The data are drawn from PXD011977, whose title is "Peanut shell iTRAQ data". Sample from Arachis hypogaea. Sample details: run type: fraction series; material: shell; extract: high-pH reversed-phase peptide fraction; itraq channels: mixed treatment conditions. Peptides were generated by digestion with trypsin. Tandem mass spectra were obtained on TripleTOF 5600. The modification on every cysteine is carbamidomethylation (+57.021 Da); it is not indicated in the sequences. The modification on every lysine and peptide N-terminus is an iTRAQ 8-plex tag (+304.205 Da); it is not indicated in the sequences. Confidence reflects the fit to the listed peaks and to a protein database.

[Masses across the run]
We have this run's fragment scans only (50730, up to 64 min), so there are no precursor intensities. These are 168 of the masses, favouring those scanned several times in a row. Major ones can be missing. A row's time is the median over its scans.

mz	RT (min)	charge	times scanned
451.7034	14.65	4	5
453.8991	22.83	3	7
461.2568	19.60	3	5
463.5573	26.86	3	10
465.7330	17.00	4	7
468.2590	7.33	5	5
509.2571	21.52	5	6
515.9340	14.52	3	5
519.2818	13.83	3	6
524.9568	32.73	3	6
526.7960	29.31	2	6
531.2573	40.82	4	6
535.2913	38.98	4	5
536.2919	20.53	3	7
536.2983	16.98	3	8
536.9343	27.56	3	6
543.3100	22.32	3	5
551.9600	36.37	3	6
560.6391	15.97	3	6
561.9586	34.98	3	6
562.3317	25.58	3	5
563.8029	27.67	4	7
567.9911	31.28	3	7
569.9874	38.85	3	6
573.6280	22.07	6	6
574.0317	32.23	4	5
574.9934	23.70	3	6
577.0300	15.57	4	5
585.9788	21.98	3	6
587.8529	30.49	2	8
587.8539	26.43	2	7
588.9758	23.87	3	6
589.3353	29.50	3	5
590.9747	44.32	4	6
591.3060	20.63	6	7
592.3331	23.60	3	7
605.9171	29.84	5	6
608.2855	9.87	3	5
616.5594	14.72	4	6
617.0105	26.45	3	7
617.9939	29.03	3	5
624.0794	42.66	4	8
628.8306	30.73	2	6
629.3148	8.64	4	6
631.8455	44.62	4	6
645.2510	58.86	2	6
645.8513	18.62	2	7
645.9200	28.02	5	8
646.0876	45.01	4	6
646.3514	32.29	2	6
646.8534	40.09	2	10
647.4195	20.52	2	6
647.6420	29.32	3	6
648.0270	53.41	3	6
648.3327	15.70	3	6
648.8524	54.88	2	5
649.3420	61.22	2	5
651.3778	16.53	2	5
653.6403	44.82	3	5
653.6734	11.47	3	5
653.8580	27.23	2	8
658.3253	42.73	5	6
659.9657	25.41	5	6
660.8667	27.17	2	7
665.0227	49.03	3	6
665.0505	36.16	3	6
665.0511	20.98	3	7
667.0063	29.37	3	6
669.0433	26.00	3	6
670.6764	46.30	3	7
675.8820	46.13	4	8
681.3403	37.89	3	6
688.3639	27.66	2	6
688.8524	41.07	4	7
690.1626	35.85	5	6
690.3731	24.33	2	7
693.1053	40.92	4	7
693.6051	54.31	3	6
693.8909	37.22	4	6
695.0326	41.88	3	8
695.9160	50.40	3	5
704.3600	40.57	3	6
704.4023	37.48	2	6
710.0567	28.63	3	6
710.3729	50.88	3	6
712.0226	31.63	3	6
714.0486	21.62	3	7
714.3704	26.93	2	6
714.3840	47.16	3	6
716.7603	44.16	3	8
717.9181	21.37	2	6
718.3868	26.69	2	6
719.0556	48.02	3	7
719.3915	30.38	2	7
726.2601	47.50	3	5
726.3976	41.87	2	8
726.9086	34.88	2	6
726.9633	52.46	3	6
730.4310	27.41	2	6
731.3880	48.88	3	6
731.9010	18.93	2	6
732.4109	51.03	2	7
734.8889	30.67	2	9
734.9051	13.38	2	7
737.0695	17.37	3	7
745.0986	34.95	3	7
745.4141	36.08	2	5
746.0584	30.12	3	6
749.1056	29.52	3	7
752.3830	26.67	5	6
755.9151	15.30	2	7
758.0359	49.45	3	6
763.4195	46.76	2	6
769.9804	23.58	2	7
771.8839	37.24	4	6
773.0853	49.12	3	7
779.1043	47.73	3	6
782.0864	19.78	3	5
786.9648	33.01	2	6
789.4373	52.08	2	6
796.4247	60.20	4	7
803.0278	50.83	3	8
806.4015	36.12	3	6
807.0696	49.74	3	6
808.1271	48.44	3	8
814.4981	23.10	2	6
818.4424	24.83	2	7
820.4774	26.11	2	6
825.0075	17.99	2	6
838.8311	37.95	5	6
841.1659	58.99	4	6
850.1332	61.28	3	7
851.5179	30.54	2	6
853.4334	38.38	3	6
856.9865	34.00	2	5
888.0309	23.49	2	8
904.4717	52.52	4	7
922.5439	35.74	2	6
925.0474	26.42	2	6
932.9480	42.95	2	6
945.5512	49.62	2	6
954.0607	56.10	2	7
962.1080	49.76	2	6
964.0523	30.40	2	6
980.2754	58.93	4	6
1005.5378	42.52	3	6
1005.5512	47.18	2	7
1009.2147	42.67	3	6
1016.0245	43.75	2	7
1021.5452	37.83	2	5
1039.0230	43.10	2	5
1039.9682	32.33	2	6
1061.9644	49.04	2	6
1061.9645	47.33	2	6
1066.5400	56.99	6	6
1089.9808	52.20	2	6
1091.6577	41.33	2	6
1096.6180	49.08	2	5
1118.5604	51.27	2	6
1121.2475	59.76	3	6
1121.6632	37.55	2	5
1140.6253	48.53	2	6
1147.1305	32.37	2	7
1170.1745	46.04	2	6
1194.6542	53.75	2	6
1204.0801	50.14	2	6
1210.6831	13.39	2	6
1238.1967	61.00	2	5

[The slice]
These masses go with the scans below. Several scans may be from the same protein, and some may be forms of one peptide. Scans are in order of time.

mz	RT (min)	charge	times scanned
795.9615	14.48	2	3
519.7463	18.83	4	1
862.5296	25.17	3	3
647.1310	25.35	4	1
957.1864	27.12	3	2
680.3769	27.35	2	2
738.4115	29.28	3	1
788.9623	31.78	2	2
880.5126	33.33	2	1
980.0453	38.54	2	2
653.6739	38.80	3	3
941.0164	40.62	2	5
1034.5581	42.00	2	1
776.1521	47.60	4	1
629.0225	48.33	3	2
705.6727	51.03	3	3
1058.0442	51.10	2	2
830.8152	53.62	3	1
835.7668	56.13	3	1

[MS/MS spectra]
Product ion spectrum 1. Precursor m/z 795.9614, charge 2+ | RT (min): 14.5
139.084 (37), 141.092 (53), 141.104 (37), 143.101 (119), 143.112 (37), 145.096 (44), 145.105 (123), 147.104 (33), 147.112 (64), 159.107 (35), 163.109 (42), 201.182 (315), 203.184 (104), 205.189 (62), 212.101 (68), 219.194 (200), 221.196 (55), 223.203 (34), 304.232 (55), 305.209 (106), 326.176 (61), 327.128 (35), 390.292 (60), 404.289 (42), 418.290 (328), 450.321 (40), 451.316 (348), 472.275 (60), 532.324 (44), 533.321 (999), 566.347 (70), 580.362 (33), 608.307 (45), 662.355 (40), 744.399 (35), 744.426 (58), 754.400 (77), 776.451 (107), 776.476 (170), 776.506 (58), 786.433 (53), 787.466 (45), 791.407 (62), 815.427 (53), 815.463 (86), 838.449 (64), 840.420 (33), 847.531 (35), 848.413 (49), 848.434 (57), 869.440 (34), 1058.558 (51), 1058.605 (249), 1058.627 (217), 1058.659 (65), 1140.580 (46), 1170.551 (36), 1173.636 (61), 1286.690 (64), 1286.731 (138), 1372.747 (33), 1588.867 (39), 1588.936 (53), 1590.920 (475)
Interpretation: IDPNAPLDK 99%
From: S-(hydroxymethyl)glutathione dehydrogenase (Ahy_B02g058895, A0A445AFM7)
Annotation: whole tag 305.209 | DPN internal 327.128 | b1+ 418.290 | y1+ 451.316 | y6-H2O++ 472.275 | b2+ 533.321 | y2+ 566.347 | b4+ 744.426 | y4+ 776.476 | parent-NH3++ 787.466 | b5+ 815.463 | y5+ 847.531 | y7+ 1058.605 | y8+ 1173.636 | parent+ 1590.920

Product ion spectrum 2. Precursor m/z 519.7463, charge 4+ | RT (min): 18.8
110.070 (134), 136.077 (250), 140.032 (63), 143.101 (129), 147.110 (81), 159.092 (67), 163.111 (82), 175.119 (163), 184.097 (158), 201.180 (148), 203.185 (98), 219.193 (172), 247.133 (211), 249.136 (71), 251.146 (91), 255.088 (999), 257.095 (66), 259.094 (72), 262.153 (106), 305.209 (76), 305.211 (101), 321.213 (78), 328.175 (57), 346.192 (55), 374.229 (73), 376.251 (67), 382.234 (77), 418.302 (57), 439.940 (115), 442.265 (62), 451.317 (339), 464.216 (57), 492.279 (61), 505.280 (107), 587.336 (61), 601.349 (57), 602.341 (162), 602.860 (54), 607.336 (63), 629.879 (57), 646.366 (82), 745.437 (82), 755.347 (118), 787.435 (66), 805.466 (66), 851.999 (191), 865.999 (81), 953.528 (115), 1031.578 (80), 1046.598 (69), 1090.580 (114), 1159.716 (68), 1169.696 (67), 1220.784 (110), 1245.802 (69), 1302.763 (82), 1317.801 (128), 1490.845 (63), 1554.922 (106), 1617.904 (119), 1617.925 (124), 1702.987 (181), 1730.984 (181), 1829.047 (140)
Interpretation: HYLSMTGGGLGAYSDSR 90%
From: Aminotransferase class I/classII large domain-containing protein (Ahy_A05g025185, A0A444Z767)
Annotation: imm H 110.070 | imm Y 136.077 | y1+ 175.119 | y2+ 262.153 | b1+ 442.265 | y4+ 464.216 | b2-H2O+ 587.336 | y7+ 755.347 | b4-H2O+ 787.435 | b4+ 805.466

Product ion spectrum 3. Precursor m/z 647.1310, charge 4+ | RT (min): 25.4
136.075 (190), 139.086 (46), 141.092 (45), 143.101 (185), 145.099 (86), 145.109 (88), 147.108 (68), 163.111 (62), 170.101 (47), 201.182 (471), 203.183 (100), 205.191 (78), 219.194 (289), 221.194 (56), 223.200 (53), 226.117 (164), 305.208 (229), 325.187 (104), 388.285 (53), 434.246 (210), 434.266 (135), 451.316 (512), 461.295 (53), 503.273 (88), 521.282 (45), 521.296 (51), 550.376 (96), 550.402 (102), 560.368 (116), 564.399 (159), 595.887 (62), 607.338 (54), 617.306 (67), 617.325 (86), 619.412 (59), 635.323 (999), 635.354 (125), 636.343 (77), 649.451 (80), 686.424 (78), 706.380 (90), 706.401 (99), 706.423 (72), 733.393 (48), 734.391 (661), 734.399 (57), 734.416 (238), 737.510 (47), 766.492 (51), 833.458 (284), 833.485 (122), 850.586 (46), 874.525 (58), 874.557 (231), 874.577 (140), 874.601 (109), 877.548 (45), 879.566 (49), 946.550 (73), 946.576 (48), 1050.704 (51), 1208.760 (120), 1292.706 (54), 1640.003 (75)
Interpretation: KLTVSAYYTSGEIIK 99%
From: Legume lectin domain-containing protein (Ahy_B09g098661, A0A444XRU7)
Annotation: imm Y 136.075 | whole tag 305.208 | y1+ 451.316 | b5-H2O++ 560.368 | y2+ 564.399 | b6-H2O++ 595.887 | b7++ 686.424 | b1+ 737.510 | b2+ 850.586 | b4+ 1050.704 | b6+ 1208.760

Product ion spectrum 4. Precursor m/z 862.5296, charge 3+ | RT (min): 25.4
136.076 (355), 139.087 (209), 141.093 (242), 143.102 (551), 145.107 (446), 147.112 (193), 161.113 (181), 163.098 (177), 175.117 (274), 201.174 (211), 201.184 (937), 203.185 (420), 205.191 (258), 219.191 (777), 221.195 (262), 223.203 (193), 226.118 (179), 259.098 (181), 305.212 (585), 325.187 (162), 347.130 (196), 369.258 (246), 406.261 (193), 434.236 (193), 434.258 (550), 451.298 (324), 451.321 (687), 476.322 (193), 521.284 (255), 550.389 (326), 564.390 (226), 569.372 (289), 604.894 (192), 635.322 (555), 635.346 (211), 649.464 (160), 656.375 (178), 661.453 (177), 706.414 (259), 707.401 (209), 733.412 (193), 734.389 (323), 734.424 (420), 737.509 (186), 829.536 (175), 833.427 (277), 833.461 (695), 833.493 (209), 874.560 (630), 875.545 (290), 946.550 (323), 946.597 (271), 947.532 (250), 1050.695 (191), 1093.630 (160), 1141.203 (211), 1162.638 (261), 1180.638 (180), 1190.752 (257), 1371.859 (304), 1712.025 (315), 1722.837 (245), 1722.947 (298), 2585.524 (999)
The same neutral mass as scan 3, at another charge and at about the same time. Recurring here: that scan's b1+, b4+, y1+ and y2+.
Interpretation: KLTVSAYYTSGEIIK 90%
From: Legume lectin domain-containing protein (Ahy_B09g098661, A0A444XRU7)
Annotation: imm Y 136.076 | whole tag 305.212 | b1++ 369.258 | y1+ 451.321 | b3++ 476.322 | y2+ 564.390 | b5++ 569.372 | b6++ 604.894 | b1+ 737.509 | b4+ 1050.695 | b6-H2O+ 1190.752 | b7+ 1371.859 | b10+ 1722.947 | parent+ 2585.524

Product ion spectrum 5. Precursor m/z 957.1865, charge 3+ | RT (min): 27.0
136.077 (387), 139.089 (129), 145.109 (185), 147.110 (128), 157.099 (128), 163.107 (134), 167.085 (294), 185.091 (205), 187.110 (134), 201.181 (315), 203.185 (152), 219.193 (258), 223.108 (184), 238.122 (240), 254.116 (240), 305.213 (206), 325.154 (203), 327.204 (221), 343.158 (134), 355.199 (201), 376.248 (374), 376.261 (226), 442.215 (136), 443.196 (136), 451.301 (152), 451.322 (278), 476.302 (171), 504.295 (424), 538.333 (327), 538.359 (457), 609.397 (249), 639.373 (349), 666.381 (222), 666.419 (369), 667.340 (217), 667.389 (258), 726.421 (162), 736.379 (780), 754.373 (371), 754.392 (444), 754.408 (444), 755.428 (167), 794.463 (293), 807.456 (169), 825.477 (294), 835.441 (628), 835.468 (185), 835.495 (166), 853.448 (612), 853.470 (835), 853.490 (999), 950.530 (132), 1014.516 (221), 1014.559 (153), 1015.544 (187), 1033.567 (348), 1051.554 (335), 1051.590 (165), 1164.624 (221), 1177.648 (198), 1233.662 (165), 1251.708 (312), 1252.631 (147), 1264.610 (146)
Interpretation: AQYSVPTISPSAVSYGYQGASK 99%
From: K Homology domain-containing protein (Ahy_B06g085850, A0A444YVT5)
Annotation: imm Y 136.077 | whole tag 305.213 | PSAV internal 355.199 | b1+ 376.248 | y1+ 451.322 | y2+ 538.359 | y3+ 609.397 | a3+ 639.373 | y4+ 666.419 | b3+ 667.389 | b4-H2O+ 736.379 | b4+ 754.408 | y5+ 794.463 | b5-H2O+ 835.468 | y14++ 853.448 | b5+ 853.470 | b6+ 950.530 | y7+ 1014.559 | b7-H2O+ 1033.567 | b7+ 1051.590 | y8+ 1177.648 | b9-H2O+ 1233.662 | b9+ 1251.708

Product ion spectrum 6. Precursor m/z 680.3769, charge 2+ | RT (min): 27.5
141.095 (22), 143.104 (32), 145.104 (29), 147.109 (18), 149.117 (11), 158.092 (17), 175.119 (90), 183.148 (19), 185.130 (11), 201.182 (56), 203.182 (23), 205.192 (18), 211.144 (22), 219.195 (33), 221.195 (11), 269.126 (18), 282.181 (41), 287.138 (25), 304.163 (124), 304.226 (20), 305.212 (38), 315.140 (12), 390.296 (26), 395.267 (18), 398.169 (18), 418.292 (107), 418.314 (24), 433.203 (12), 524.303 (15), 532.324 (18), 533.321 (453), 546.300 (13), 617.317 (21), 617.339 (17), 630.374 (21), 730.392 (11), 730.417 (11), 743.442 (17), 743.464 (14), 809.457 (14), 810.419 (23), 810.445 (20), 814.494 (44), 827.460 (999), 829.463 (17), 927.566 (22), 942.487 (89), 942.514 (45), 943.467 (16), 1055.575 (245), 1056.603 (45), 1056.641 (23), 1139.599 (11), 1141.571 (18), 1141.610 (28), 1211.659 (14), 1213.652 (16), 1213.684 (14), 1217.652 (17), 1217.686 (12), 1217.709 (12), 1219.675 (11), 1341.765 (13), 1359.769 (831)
Interpretation: LDPLALEER 99%
From: 2-oxoglutarate dehydrogenase, mitochondrial (Ahy_A04g017206, A0A445DAA8)
Annotation: y1-NH3+ 158.092 | y1+ 175.119 | PL-CO internal 183.148 | PL internal 211.144 | PLA internal 282.181 | y2-NH3+ 287.138 | y2+ 304.163 | whole tag 305.212 | a1+ 390.296 | PLAL internal 395.267 | b1+ 418.292 | y3+ 433.203 | PLALE internal 524.303 | b2+ 533.321 | y5+ 617.317 | b3+ 630.374 | y6+ 730.417 | b4+ 743.464 | y7-H2O+ 809.457 | y7-NH3+ 810.445 | b5+ 814.494 | y7+ 827.460 | b6+ 927.566 | y8+ 942.487 | b7+ 1056.641 | parent+ 1359.769

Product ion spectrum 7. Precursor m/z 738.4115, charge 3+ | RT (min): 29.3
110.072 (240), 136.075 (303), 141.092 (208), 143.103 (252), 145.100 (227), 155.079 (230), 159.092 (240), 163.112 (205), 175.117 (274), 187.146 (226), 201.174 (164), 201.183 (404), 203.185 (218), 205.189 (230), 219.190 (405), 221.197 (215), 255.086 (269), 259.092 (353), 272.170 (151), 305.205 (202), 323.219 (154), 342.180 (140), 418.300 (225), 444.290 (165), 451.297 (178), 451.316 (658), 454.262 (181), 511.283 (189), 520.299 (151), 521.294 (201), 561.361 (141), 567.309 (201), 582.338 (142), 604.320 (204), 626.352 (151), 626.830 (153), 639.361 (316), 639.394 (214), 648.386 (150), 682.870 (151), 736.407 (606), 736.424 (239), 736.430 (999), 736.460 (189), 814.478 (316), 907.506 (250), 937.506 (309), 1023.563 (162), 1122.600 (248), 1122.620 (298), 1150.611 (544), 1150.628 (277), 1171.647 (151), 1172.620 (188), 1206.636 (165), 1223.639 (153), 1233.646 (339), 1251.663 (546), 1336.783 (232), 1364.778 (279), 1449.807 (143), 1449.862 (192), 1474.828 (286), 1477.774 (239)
Interpretation: RFGLEGGETLIPGMK 99%
From: 2-oxoglutarate dehydrogenase, mitochondrial (Ahy_A04g017206, A0A445DAA8)
Annotation: y1+ 451.316 | b5++ 454.262 | b7++ 511.283 | b8-NH3++ 567.309 | b3-NH3+ 648.386 | b10++ 682.870 | y4+ 736.430 | a8+ 1122.620 | b8+ 1150.611 | b9-H2O+ 1233.646 | b9+ 1251.663

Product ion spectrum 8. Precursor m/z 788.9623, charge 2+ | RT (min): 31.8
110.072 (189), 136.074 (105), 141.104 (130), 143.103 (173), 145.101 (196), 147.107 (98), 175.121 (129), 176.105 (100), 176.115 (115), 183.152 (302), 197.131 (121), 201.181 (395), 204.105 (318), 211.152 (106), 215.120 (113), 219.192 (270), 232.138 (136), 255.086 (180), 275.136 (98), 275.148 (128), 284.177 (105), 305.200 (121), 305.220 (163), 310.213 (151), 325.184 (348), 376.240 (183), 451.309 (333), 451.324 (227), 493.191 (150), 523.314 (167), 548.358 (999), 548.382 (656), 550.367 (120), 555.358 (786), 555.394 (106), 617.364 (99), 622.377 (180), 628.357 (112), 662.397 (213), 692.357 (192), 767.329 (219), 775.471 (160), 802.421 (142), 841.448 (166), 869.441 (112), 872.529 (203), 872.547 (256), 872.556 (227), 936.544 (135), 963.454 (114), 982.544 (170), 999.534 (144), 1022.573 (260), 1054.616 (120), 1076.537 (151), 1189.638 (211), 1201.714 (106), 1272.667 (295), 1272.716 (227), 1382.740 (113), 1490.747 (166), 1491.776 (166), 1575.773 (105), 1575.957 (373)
Interpretation: AFVVVSDPIVAR 90%
From: Cytochrome P450 (Ahy_B05g078846, A0A444Z8E9)
Annotation: y1+ 175.121 | b2+ 523.314 | y5+ 555.358 | b3+ 622.377 | b7+ 1022.573 | y10+ 1054.616

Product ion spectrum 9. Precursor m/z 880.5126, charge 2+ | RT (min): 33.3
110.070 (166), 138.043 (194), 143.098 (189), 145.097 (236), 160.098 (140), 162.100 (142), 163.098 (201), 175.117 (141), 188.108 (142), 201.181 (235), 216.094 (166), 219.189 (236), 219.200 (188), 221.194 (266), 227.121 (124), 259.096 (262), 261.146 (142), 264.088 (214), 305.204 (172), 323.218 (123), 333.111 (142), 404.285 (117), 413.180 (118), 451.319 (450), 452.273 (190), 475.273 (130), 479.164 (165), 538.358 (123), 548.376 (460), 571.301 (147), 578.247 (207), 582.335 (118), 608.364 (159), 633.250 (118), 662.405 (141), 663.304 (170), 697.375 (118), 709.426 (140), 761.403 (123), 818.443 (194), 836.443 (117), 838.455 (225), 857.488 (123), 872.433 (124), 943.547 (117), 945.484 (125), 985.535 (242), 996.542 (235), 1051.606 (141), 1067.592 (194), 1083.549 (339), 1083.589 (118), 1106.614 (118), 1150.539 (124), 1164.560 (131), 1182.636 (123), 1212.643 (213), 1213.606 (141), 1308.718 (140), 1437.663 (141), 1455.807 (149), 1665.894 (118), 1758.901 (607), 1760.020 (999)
Interpretation: FGVTEFINPK 99%
From: S-(hydroxymethyl)glutathione dehydrogenase (Ahy_B02g058895, A0A445AFM7)
Annotation: y1+ 451.319 | b1+ 452.273 | y2+ 548.376 | b3+ 608.364 | y3+ 662.405 | b4+ 709.426 | b5+ 838.455 | b6+ 985.535 | y6+ 1051.606 | b8+ 1212.643 | parent+ 1760.020

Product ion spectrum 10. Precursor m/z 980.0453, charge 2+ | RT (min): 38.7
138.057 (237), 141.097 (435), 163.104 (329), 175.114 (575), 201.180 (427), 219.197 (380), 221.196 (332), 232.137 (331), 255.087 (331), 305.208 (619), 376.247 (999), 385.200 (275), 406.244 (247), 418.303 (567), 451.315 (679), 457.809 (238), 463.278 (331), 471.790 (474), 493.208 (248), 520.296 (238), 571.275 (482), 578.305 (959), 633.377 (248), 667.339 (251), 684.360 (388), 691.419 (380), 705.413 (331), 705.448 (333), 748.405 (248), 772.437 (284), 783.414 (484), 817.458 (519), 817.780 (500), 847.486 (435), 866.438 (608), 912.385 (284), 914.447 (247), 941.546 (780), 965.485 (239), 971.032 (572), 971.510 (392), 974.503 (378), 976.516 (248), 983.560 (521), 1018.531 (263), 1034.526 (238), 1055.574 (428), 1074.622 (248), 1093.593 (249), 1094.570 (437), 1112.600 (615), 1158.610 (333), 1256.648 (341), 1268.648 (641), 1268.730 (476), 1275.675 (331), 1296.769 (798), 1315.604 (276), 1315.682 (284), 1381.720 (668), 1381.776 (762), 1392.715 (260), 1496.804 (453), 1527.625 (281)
Interpretation: ASDLGVESIVIGMAHR 99%
From: 2-oxoglutarate dehydrogenase, mitochondrial (Ahy_A04g017206, A0A445DAA8)
Annotation: b1+ 376.247 | b2+ 463.278 | y5+ 571.275 | b3+ 578.305 | y6-NH3+ 667.339 | y6+ 684.360 | b5+ 748.405 | y15-H2O++ 783.414 | b6+ 847.486 | parent-H2O++ 971.032 | parent-NH3++ 971.510 | b7+ 976.516 | y9+ 983.560 | y10-H2O+ 1094.570 | y10+ 1112.600 | b9-H2O+ 1158.610 | y13+ 1381.776 | y14+ 1496.804

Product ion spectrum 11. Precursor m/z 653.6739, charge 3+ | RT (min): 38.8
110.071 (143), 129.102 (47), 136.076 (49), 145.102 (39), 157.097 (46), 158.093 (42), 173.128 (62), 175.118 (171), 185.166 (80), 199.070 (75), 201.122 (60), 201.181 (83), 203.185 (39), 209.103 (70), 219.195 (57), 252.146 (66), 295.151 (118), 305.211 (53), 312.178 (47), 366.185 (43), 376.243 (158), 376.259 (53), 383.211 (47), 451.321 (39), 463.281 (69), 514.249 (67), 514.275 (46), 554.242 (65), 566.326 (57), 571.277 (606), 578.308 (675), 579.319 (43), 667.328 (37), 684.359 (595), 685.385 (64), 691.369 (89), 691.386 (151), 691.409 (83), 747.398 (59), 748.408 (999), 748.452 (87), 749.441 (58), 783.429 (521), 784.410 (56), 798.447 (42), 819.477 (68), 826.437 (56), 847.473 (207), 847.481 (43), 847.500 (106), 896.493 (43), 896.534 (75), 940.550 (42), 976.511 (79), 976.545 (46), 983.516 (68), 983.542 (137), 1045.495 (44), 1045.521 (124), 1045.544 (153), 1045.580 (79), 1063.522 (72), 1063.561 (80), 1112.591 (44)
The same neutral mass as scan 10, in a different charge state and at about the same time. Recurring here: scan 10's b3+, b5+, b6+, b7+, y5+, y6+, y9+ and y10+.
Interpretation: ASDLGVESIVIGMAHR 99%
From: 2-oxoglutarate dehydrogenase, mitochondrial (Ahy_A04g017206, A0A445DAA8)
Annotation: imm H 110.071 | GV-CO internal 129.102 | GV internal 157.097 | y1-NH3+ 158.093 | SI-CO internal 173.128 | y1+ 175.118 | SI internal 201.122 | AH internal 209.103 | y2-NH3+ 295.151 | whole tag 305.211 | y2+ 312.178 | y3-NH3+ 366.185 | b1+ 376.243 | y3+ 383.211 | b2+ 463.281 | y4+ 514.249 | y5-NH3+ 554.242 | y5+ 571.277 | b3+ 578.308 | y6-NH3+ 667.328 | y6+ 684.359 | b4+ 691.386 | b5+ 748.408 | y7+ 783.429 | b6+ 847.481 | b7+ 976.511 | y9+ 983.542 | b8-H2O+ 1045.544 | b8+ 1063.561 | y10+ 1112.591

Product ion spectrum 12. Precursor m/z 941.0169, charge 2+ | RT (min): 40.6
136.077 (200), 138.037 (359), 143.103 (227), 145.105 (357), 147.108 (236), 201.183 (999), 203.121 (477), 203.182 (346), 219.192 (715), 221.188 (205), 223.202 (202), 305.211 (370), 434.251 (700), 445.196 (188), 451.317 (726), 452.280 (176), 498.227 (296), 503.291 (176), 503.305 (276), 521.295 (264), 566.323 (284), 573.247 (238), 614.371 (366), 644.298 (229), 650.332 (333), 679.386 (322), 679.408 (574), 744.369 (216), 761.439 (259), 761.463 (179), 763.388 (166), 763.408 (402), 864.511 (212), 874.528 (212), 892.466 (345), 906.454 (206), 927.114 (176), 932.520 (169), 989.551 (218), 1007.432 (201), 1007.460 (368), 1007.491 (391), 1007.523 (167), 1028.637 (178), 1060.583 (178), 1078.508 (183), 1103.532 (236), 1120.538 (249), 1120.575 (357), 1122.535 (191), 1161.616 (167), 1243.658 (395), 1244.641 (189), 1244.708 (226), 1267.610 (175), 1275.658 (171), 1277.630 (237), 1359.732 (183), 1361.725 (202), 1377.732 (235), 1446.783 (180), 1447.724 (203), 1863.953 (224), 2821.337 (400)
Interpretation: ESEIEDLFYK 99%
From: RRM domain-containing protein (Ahy_B10g103849, A0A444X486)
Annotation: imm Y 136.077 | whole tag 305.211 | b1+ 434.251 | y1+ 451.317 | b2+ 521.295 | y2+ 614.371 | b3+ 650.332 | y3+ 761.439 | b4+ 763.408 | y4+ 874.528 | b5+ 892.466 | y5+ 989.551 | b6+ 1007.491 | b7+ 1120.575

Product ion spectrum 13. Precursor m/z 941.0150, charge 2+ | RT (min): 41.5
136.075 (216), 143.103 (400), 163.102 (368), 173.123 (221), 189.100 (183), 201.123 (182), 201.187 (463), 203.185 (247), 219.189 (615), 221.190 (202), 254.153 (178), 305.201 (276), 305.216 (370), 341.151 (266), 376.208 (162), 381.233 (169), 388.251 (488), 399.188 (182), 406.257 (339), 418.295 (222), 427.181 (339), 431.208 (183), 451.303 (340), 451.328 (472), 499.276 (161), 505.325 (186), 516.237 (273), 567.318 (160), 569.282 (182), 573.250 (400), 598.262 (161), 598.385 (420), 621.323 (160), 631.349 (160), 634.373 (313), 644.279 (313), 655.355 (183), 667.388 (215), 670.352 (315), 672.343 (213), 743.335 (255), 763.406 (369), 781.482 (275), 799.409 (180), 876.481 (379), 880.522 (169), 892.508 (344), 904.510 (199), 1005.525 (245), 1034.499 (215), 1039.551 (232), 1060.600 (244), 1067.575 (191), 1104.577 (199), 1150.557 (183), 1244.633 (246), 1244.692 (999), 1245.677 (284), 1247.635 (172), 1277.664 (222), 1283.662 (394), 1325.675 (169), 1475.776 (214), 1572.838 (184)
Interpretation: TVEEIYEDFK 99%
From: PHD finger protein ALFIN-LIKE (Ahy_A08g039013, A0A444Y8V9)
Annotation: imm Y 136.075 | b1+ 406.257 | b2+ 505.325 | y2+ 598.385 | b3+ 634.373 | b4+ 763.406 | b5+ 876.481 | y5+ 1005.525 | b6+ 1039.551 | y7+ 1247.635 | y9+ 1475.776

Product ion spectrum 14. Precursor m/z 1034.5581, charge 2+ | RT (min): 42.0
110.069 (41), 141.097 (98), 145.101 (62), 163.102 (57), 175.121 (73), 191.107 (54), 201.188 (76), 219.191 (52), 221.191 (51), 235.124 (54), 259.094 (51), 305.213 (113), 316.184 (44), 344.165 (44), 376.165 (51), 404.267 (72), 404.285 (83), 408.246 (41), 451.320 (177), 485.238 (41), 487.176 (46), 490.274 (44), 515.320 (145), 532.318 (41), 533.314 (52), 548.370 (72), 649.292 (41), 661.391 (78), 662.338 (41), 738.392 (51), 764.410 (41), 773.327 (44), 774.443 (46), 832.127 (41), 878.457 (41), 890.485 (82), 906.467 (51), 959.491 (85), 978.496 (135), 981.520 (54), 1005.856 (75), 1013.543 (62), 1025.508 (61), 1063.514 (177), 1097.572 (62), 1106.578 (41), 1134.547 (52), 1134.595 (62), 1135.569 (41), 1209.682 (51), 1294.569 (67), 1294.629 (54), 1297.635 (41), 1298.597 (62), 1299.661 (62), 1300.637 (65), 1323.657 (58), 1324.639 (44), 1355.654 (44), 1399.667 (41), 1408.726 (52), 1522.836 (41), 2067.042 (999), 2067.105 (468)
Interpretation: VEQLCPFPYDLVQR 90%
From: 2-oxoglutarate dehydrogenase, mitochondrial (Ahy_A04g017206, A0A445DAA8)
Annotation: y1+ 175.121 | whole tag 305.213 | b1+ 404.285 | y4+ 515.320 | b2+ 533.314 | b3+ 661.391 | y7+ 890.485 | b6-H2O+ 1013.543 | y9+ 1134.595 | y10+ 1294.629

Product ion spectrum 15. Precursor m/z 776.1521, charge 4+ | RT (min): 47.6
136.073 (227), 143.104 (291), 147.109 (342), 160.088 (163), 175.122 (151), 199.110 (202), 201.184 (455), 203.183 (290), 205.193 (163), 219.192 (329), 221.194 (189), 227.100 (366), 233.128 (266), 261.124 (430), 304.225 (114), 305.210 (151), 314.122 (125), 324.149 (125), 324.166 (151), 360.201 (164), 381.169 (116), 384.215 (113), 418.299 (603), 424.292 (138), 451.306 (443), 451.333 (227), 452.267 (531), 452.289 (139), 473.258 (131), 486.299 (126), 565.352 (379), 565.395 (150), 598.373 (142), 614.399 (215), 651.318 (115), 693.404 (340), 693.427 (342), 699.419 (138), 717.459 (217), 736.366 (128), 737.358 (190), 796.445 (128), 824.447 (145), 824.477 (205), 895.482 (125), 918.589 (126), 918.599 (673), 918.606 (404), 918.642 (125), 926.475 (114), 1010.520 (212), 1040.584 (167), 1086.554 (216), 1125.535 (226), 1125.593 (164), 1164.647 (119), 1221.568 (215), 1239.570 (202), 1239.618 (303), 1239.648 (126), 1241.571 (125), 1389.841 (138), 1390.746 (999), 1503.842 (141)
Interpretation: FLQMADDNPYVIPEMDPTLRK 90%
From: 2-oxoglutarate dehydrogenase, mitochondrial (Ahy_A04g017206, A0A445DAA8)
Annotation: imm Y 136.073 | a1+ 424.292 | b1+ 452.289 | b3+ 693.427 | b4+ 824.477 | y5+ 918.606 | b6+ 1010.520 | b7+ 1125.535 | b8-H2O+ 1221.568 | b8+ 1239.618 | y9+ 1390.746 | y10+ 1503.842

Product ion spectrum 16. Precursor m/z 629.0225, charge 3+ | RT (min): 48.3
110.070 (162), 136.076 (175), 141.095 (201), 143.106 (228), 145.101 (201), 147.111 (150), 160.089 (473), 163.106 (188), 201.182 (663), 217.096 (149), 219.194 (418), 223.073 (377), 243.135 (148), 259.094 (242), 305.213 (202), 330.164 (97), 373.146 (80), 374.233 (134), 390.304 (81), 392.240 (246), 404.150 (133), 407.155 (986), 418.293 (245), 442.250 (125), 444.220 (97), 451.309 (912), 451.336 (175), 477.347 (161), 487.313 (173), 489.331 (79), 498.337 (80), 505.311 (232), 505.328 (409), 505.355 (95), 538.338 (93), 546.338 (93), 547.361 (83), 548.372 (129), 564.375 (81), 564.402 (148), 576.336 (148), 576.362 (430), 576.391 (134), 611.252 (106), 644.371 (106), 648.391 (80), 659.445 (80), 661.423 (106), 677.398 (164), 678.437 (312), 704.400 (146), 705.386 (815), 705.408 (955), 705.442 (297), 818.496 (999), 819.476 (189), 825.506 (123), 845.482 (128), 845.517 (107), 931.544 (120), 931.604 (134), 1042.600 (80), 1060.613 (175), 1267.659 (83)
Interpretation: AISEIIEVQM(ox)K 60%
From: SWI/SNF complex subunit SWI3B (Ahy_A08g037789, A0A445BRT3), if the peptide is right
Annotation: whole tag 305.213 | b2+ 489.331 | a3+ 548.372 | b3+ 576.362 | b4+ 705.408 | b7-H2O+ 1042.600 | b7+ 1060.613

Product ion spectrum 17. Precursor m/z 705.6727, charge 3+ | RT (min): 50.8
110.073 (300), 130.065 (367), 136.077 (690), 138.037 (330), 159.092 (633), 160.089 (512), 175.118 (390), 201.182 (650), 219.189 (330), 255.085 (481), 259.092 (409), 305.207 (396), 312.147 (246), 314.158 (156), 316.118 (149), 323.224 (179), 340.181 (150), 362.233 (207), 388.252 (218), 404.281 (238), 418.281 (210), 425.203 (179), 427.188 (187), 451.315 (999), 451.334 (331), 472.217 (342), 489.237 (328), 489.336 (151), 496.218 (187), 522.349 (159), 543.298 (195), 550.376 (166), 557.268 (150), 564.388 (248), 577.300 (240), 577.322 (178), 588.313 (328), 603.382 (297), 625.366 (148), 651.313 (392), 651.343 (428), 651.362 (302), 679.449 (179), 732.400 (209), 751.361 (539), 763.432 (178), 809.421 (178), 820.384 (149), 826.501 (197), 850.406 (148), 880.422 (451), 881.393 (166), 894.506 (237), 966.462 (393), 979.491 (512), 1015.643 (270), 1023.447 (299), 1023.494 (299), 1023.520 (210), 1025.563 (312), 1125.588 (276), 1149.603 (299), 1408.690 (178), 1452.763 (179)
Interpretation: TMNWEGIVEYVNAER 99%
From: Carboxypeptidase (Ahy_B04g070834, A0A444ZJ69)
Annotation: imm Y 136.077 | imm W 159.092 | y1+ 175.118 | y4-NH3+ 472.217 | y4+ 489.237 | y5+ 588.313 | b3+ 651.343 | y6+ 751.361 | b4-NH3+ 820.384 | y7+ 880.422 | b5+ 966.462 | y8+ 979.491 | b6+ 1023.494 | y10+ 1149.603

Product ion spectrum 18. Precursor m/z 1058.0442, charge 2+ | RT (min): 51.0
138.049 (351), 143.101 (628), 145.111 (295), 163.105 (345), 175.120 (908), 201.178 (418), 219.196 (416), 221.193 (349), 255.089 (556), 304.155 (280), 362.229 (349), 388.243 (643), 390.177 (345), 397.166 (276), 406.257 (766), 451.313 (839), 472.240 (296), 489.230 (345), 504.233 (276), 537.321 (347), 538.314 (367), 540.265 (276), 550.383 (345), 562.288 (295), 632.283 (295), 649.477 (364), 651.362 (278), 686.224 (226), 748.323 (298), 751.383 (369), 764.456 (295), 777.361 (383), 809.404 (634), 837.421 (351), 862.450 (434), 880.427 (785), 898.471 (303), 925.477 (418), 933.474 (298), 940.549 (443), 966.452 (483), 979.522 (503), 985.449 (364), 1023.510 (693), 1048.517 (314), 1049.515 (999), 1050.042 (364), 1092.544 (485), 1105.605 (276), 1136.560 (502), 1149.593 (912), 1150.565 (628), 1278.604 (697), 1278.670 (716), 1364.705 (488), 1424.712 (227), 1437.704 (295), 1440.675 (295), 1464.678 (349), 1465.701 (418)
Same neutral mass as scan 17, at another charge and at about the same time. Recurring here: scan 17's b5+, y1+, y7+ and y10+.
Interpretation: TMNWEGIVEYVNAER 99%
From: Carboxypeptidase (Ahy_B04g070834, A0A444ZJ69)
Annotation: y1+ 175.120 | b1+ 406.257 | y6+ 751.383 | b4+ 837.421 | y7+ 880.427 | b5+ 966.452 | parent-NH3++ 1049.515 | b7+ 1136.560 | y10+ 1149.593 | b9+ 1364.705

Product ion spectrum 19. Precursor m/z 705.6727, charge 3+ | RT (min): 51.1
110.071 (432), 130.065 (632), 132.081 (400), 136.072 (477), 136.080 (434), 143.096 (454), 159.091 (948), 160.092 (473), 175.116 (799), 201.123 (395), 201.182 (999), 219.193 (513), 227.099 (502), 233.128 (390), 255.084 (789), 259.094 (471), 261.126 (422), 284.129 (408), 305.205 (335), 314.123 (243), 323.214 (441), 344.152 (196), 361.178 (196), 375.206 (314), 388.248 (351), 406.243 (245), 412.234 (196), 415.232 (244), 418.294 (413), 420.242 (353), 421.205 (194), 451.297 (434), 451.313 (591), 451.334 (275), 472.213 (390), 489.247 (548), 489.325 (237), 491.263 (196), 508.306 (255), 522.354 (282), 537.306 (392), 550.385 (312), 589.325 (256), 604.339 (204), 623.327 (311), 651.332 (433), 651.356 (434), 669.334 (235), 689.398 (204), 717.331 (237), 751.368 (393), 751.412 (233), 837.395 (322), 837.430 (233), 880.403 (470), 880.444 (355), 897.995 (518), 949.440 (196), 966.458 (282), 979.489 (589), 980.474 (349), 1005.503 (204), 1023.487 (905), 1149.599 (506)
The same precursor as scan 17 and at about the same time. Shared peaks include scan 17's b5+, b6+, y1+, y4+, y6+, y7+, y8+ and y10+.
Interpretation: TMNWEGIVEYVNAER 99%
From: Carboxypeptidase (Ahy_B04g070834, A0A444ZJ69)
Annotation: imm W 159.091 | y1+ 175.116 | y3+ 375.206 | y4-NH3+ 472.213 | y4+ 489.247 | b2+ 537.306 | b3+ 651.332 | y6+ 751.368 | b4+ 837.430 | y7+ 880.403 | b5-NH3+ 949.440 | b5+ 966.458 | y8+ 979.489 | b6+ 1023.487 | y10+ 1149.599

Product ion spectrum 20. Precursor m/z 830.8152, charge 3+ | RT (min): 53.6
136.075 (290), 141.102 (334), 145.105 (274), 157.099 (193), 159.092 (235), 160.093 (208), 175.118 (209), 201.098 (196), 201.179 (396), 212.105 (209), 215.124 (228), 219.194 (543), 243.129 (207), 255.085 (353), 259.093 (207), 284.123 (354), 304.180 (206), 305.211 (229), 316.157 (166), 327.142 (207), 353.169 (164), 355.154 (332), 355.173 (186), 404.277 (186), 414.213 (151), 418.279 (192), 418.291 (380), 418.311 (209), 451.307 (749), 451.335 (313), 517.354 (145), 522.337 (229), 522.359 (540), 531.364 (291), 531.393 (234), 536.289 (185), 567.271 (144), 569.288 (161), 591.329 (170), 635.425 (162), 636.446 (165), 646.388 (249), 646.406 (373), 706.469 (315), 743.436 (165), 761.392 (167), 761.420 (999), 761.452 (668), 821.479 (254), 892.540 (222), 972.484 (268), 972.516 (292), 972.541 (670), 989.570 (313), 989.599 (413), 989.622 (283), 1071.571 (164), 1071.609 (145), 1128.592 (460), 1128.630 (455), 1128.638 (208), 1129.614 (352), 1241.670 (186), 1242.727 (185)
Interpretation: LLDDPNVGLLFPADAIAK 99%
From: Aminotransferase class I/classII large domain-containing protein (Ahy_A05g025185, A0A444Z767)
Annotation: PAD internal 284.123 | whole tag 305.211 | b1+ 418.291 | y2+ 522.359 | b3+ 646.406 | y4+ 706.469 | b4-H2O+ 743.436 | b4+ 761.420 | y6+ 892.540 | b6+ 972.541 | y7+ 989.599 | b7+ 1071.609 | b8+ 1128.630

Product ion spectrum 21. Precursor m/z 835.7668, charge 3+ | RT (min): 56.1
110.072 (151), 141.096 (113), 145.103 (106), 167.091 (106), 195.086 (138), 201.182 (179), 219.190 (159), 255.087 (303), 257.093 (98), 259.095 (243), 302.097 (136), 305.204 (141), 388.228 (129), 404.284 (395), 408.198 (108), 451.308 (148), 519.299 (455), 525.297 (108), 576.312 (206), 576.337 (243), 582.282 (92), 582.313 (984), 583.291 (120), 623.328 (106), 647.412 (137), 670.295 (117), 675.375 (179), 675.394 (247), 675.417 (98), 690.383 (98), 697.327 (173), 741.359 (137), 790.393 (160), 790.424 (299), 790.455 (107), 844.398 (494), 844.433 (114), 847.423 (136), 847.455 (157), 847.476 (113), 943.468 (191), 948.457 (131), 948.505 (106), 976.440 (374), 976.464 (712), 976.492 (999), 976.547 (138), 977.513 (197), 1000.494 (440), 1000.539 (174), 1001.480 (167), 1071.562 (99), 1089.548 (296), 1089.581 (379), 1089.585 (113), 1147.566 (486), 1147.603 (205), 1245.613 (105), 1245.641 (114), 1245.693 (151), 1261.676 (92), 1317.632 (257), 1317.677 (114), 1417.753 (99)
Interpretation: VDGVDGEIVGLFGVFDGHGGVR 99%
From: protein-serine/threonine phosphatase (Ahy_B10g104649, A0A444X637)
Annotation: imm H 110.072 | GH-CO internal 167.091 | GH internal 195.086 | DGE internal 302.097 | y4+ 388.228 | b1+ 404.284 | b2+ 519.299 | y5+ 525.297 | b3+ 576.337 | y6+ 582.313 | b4+ 675.394 | y7+ 697.327 | b5+ 790.424 | y8+ 844.398 | b6+ 847.455 | y9+ 943.468 | b7+ 976.492 | y10+ 1000.494 | b8-H2O+ 1071.562 | b8+ 1089.581 | y11+ 1147.566 | b10+ 1245.641 | y13+ 1317.677

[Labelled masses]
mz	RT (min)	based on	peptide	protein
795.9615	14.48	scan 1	IDPNAPLDK	S-(hydroxymethyl)glutathione dehydrogenase (A0A445AFM7)
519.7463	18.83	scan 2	HYLSMTGGGLGAYSDSR	Aminotransferase class I/classII large domain-containing protein (A0A444Z767)
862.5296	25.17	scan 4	KLTVSAYYTSGEIIK	Legume lectin domain-containing protein (A0A444XRU7)
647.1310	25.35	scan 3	KLTVSAYYTSGEIIK	Legume lectin domain-containing protein (A0A444XRU7)
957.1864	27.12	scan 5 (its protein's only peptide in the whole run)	AQYSVPTISPSAVSYGYQGASK	K Homology domain-containing protein (A0A444YVT5) (rests on one peptide)
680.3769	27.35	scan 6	LDPLALEER	2-oxoglutarate dehydrogenase, mitochondrial (A0A445DAA8)
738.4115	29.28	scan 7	RFGLEGGETLIPGMK	2-oxoglutarate dehydrogenase, mitochondrial (A0A445DAA8)
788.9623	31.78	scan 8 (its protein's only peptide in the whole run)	AFVVVSDPIVAR	Cytochrome P450 (A0A444Z8E9) (rests on one peptide)
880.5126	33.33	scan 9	FGVTEFINPK	S-(hydroxymethyl)glutathione dehydrogenase (A0A445AFM7)
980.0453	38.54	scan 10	ASDLGVESIVIGMAHR	2-oxoglutarate dehydrogenase, mitochondrial (A0A445DAA8)
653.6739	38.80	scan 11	ASDLGVESIVIGMAHR	2-oxoglutarate dehydrogenase, mitochondrial (A0A445DAA8)
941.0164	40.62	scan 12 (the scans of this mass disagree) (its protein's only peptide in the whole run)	ESEIEDLFYK	RRM domain-containing protein (A0A444X486) (rests on one peptide)
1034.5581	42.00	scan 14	VEQLCPFPYDLVQR	2-oxoglutarate dehydrogenase, mitochondrial (A0A445DAA8)
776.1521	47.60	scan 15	FLQMADDNPYVIPEMDPTLRK	2-oxoglutarate dehydrogenase, mitochondrial (A0A445DAA8)
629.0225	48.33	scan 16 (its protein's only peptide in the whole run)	AISEIIEVQM(ox)K (uncertain)	SWI/SNF complex subunit SWI3B (A0A445BRT3), if the peptide is right (rests on one peptide)
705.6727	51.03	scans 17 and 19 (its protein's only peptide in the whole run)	TMNWEGIVEYVNAER	Carboxypeptidase (A0A444ZJ69) (rests on one peptide)
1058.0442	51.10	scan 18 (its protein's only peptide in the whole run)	TMNWEGIVEYVNAER	Carboxypeptidase (A0A444ZJ69) (rests on one peptide)
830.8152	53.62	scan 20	LLDDPNVGLLFPADAIAK	Aminotransferase class I/classII large domain-containing protein (A0A444Z767)
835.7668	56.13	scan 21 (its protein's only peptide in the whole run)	VDGVDGEIVGLFGVFDGHGGVR	protein-serine/threonine phosphatase (A0A444X637) (rests on one peptide)

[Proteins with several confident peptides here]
- Scans 1 and 9: 2 peptides of S-(hydroxymethyl)glutathione dehydrogenase (Ahy_B02g058895, A0A445AFM7). These scans cover residues 163-171 and 238-247 of its 379 residues.
- Scans 2 and 20: 2 peptides of Aminotransferase class I/classII large domain-containing protein (Ahy_A05g025185, A0A444Z767). These scans cover residues 71-88 and 91-107 of its 481 residues.
- Scans 6, 7, 10, 11, 14 and 15: 5 peptides of 2-oxoglutarate dehydrogenase, mitochondrial (Ahy_A04g017206, A0A445DAA8). These scans cover residues 147-155, 271-285, 291-306, 793-813 and 932-945 of its 1030 residues.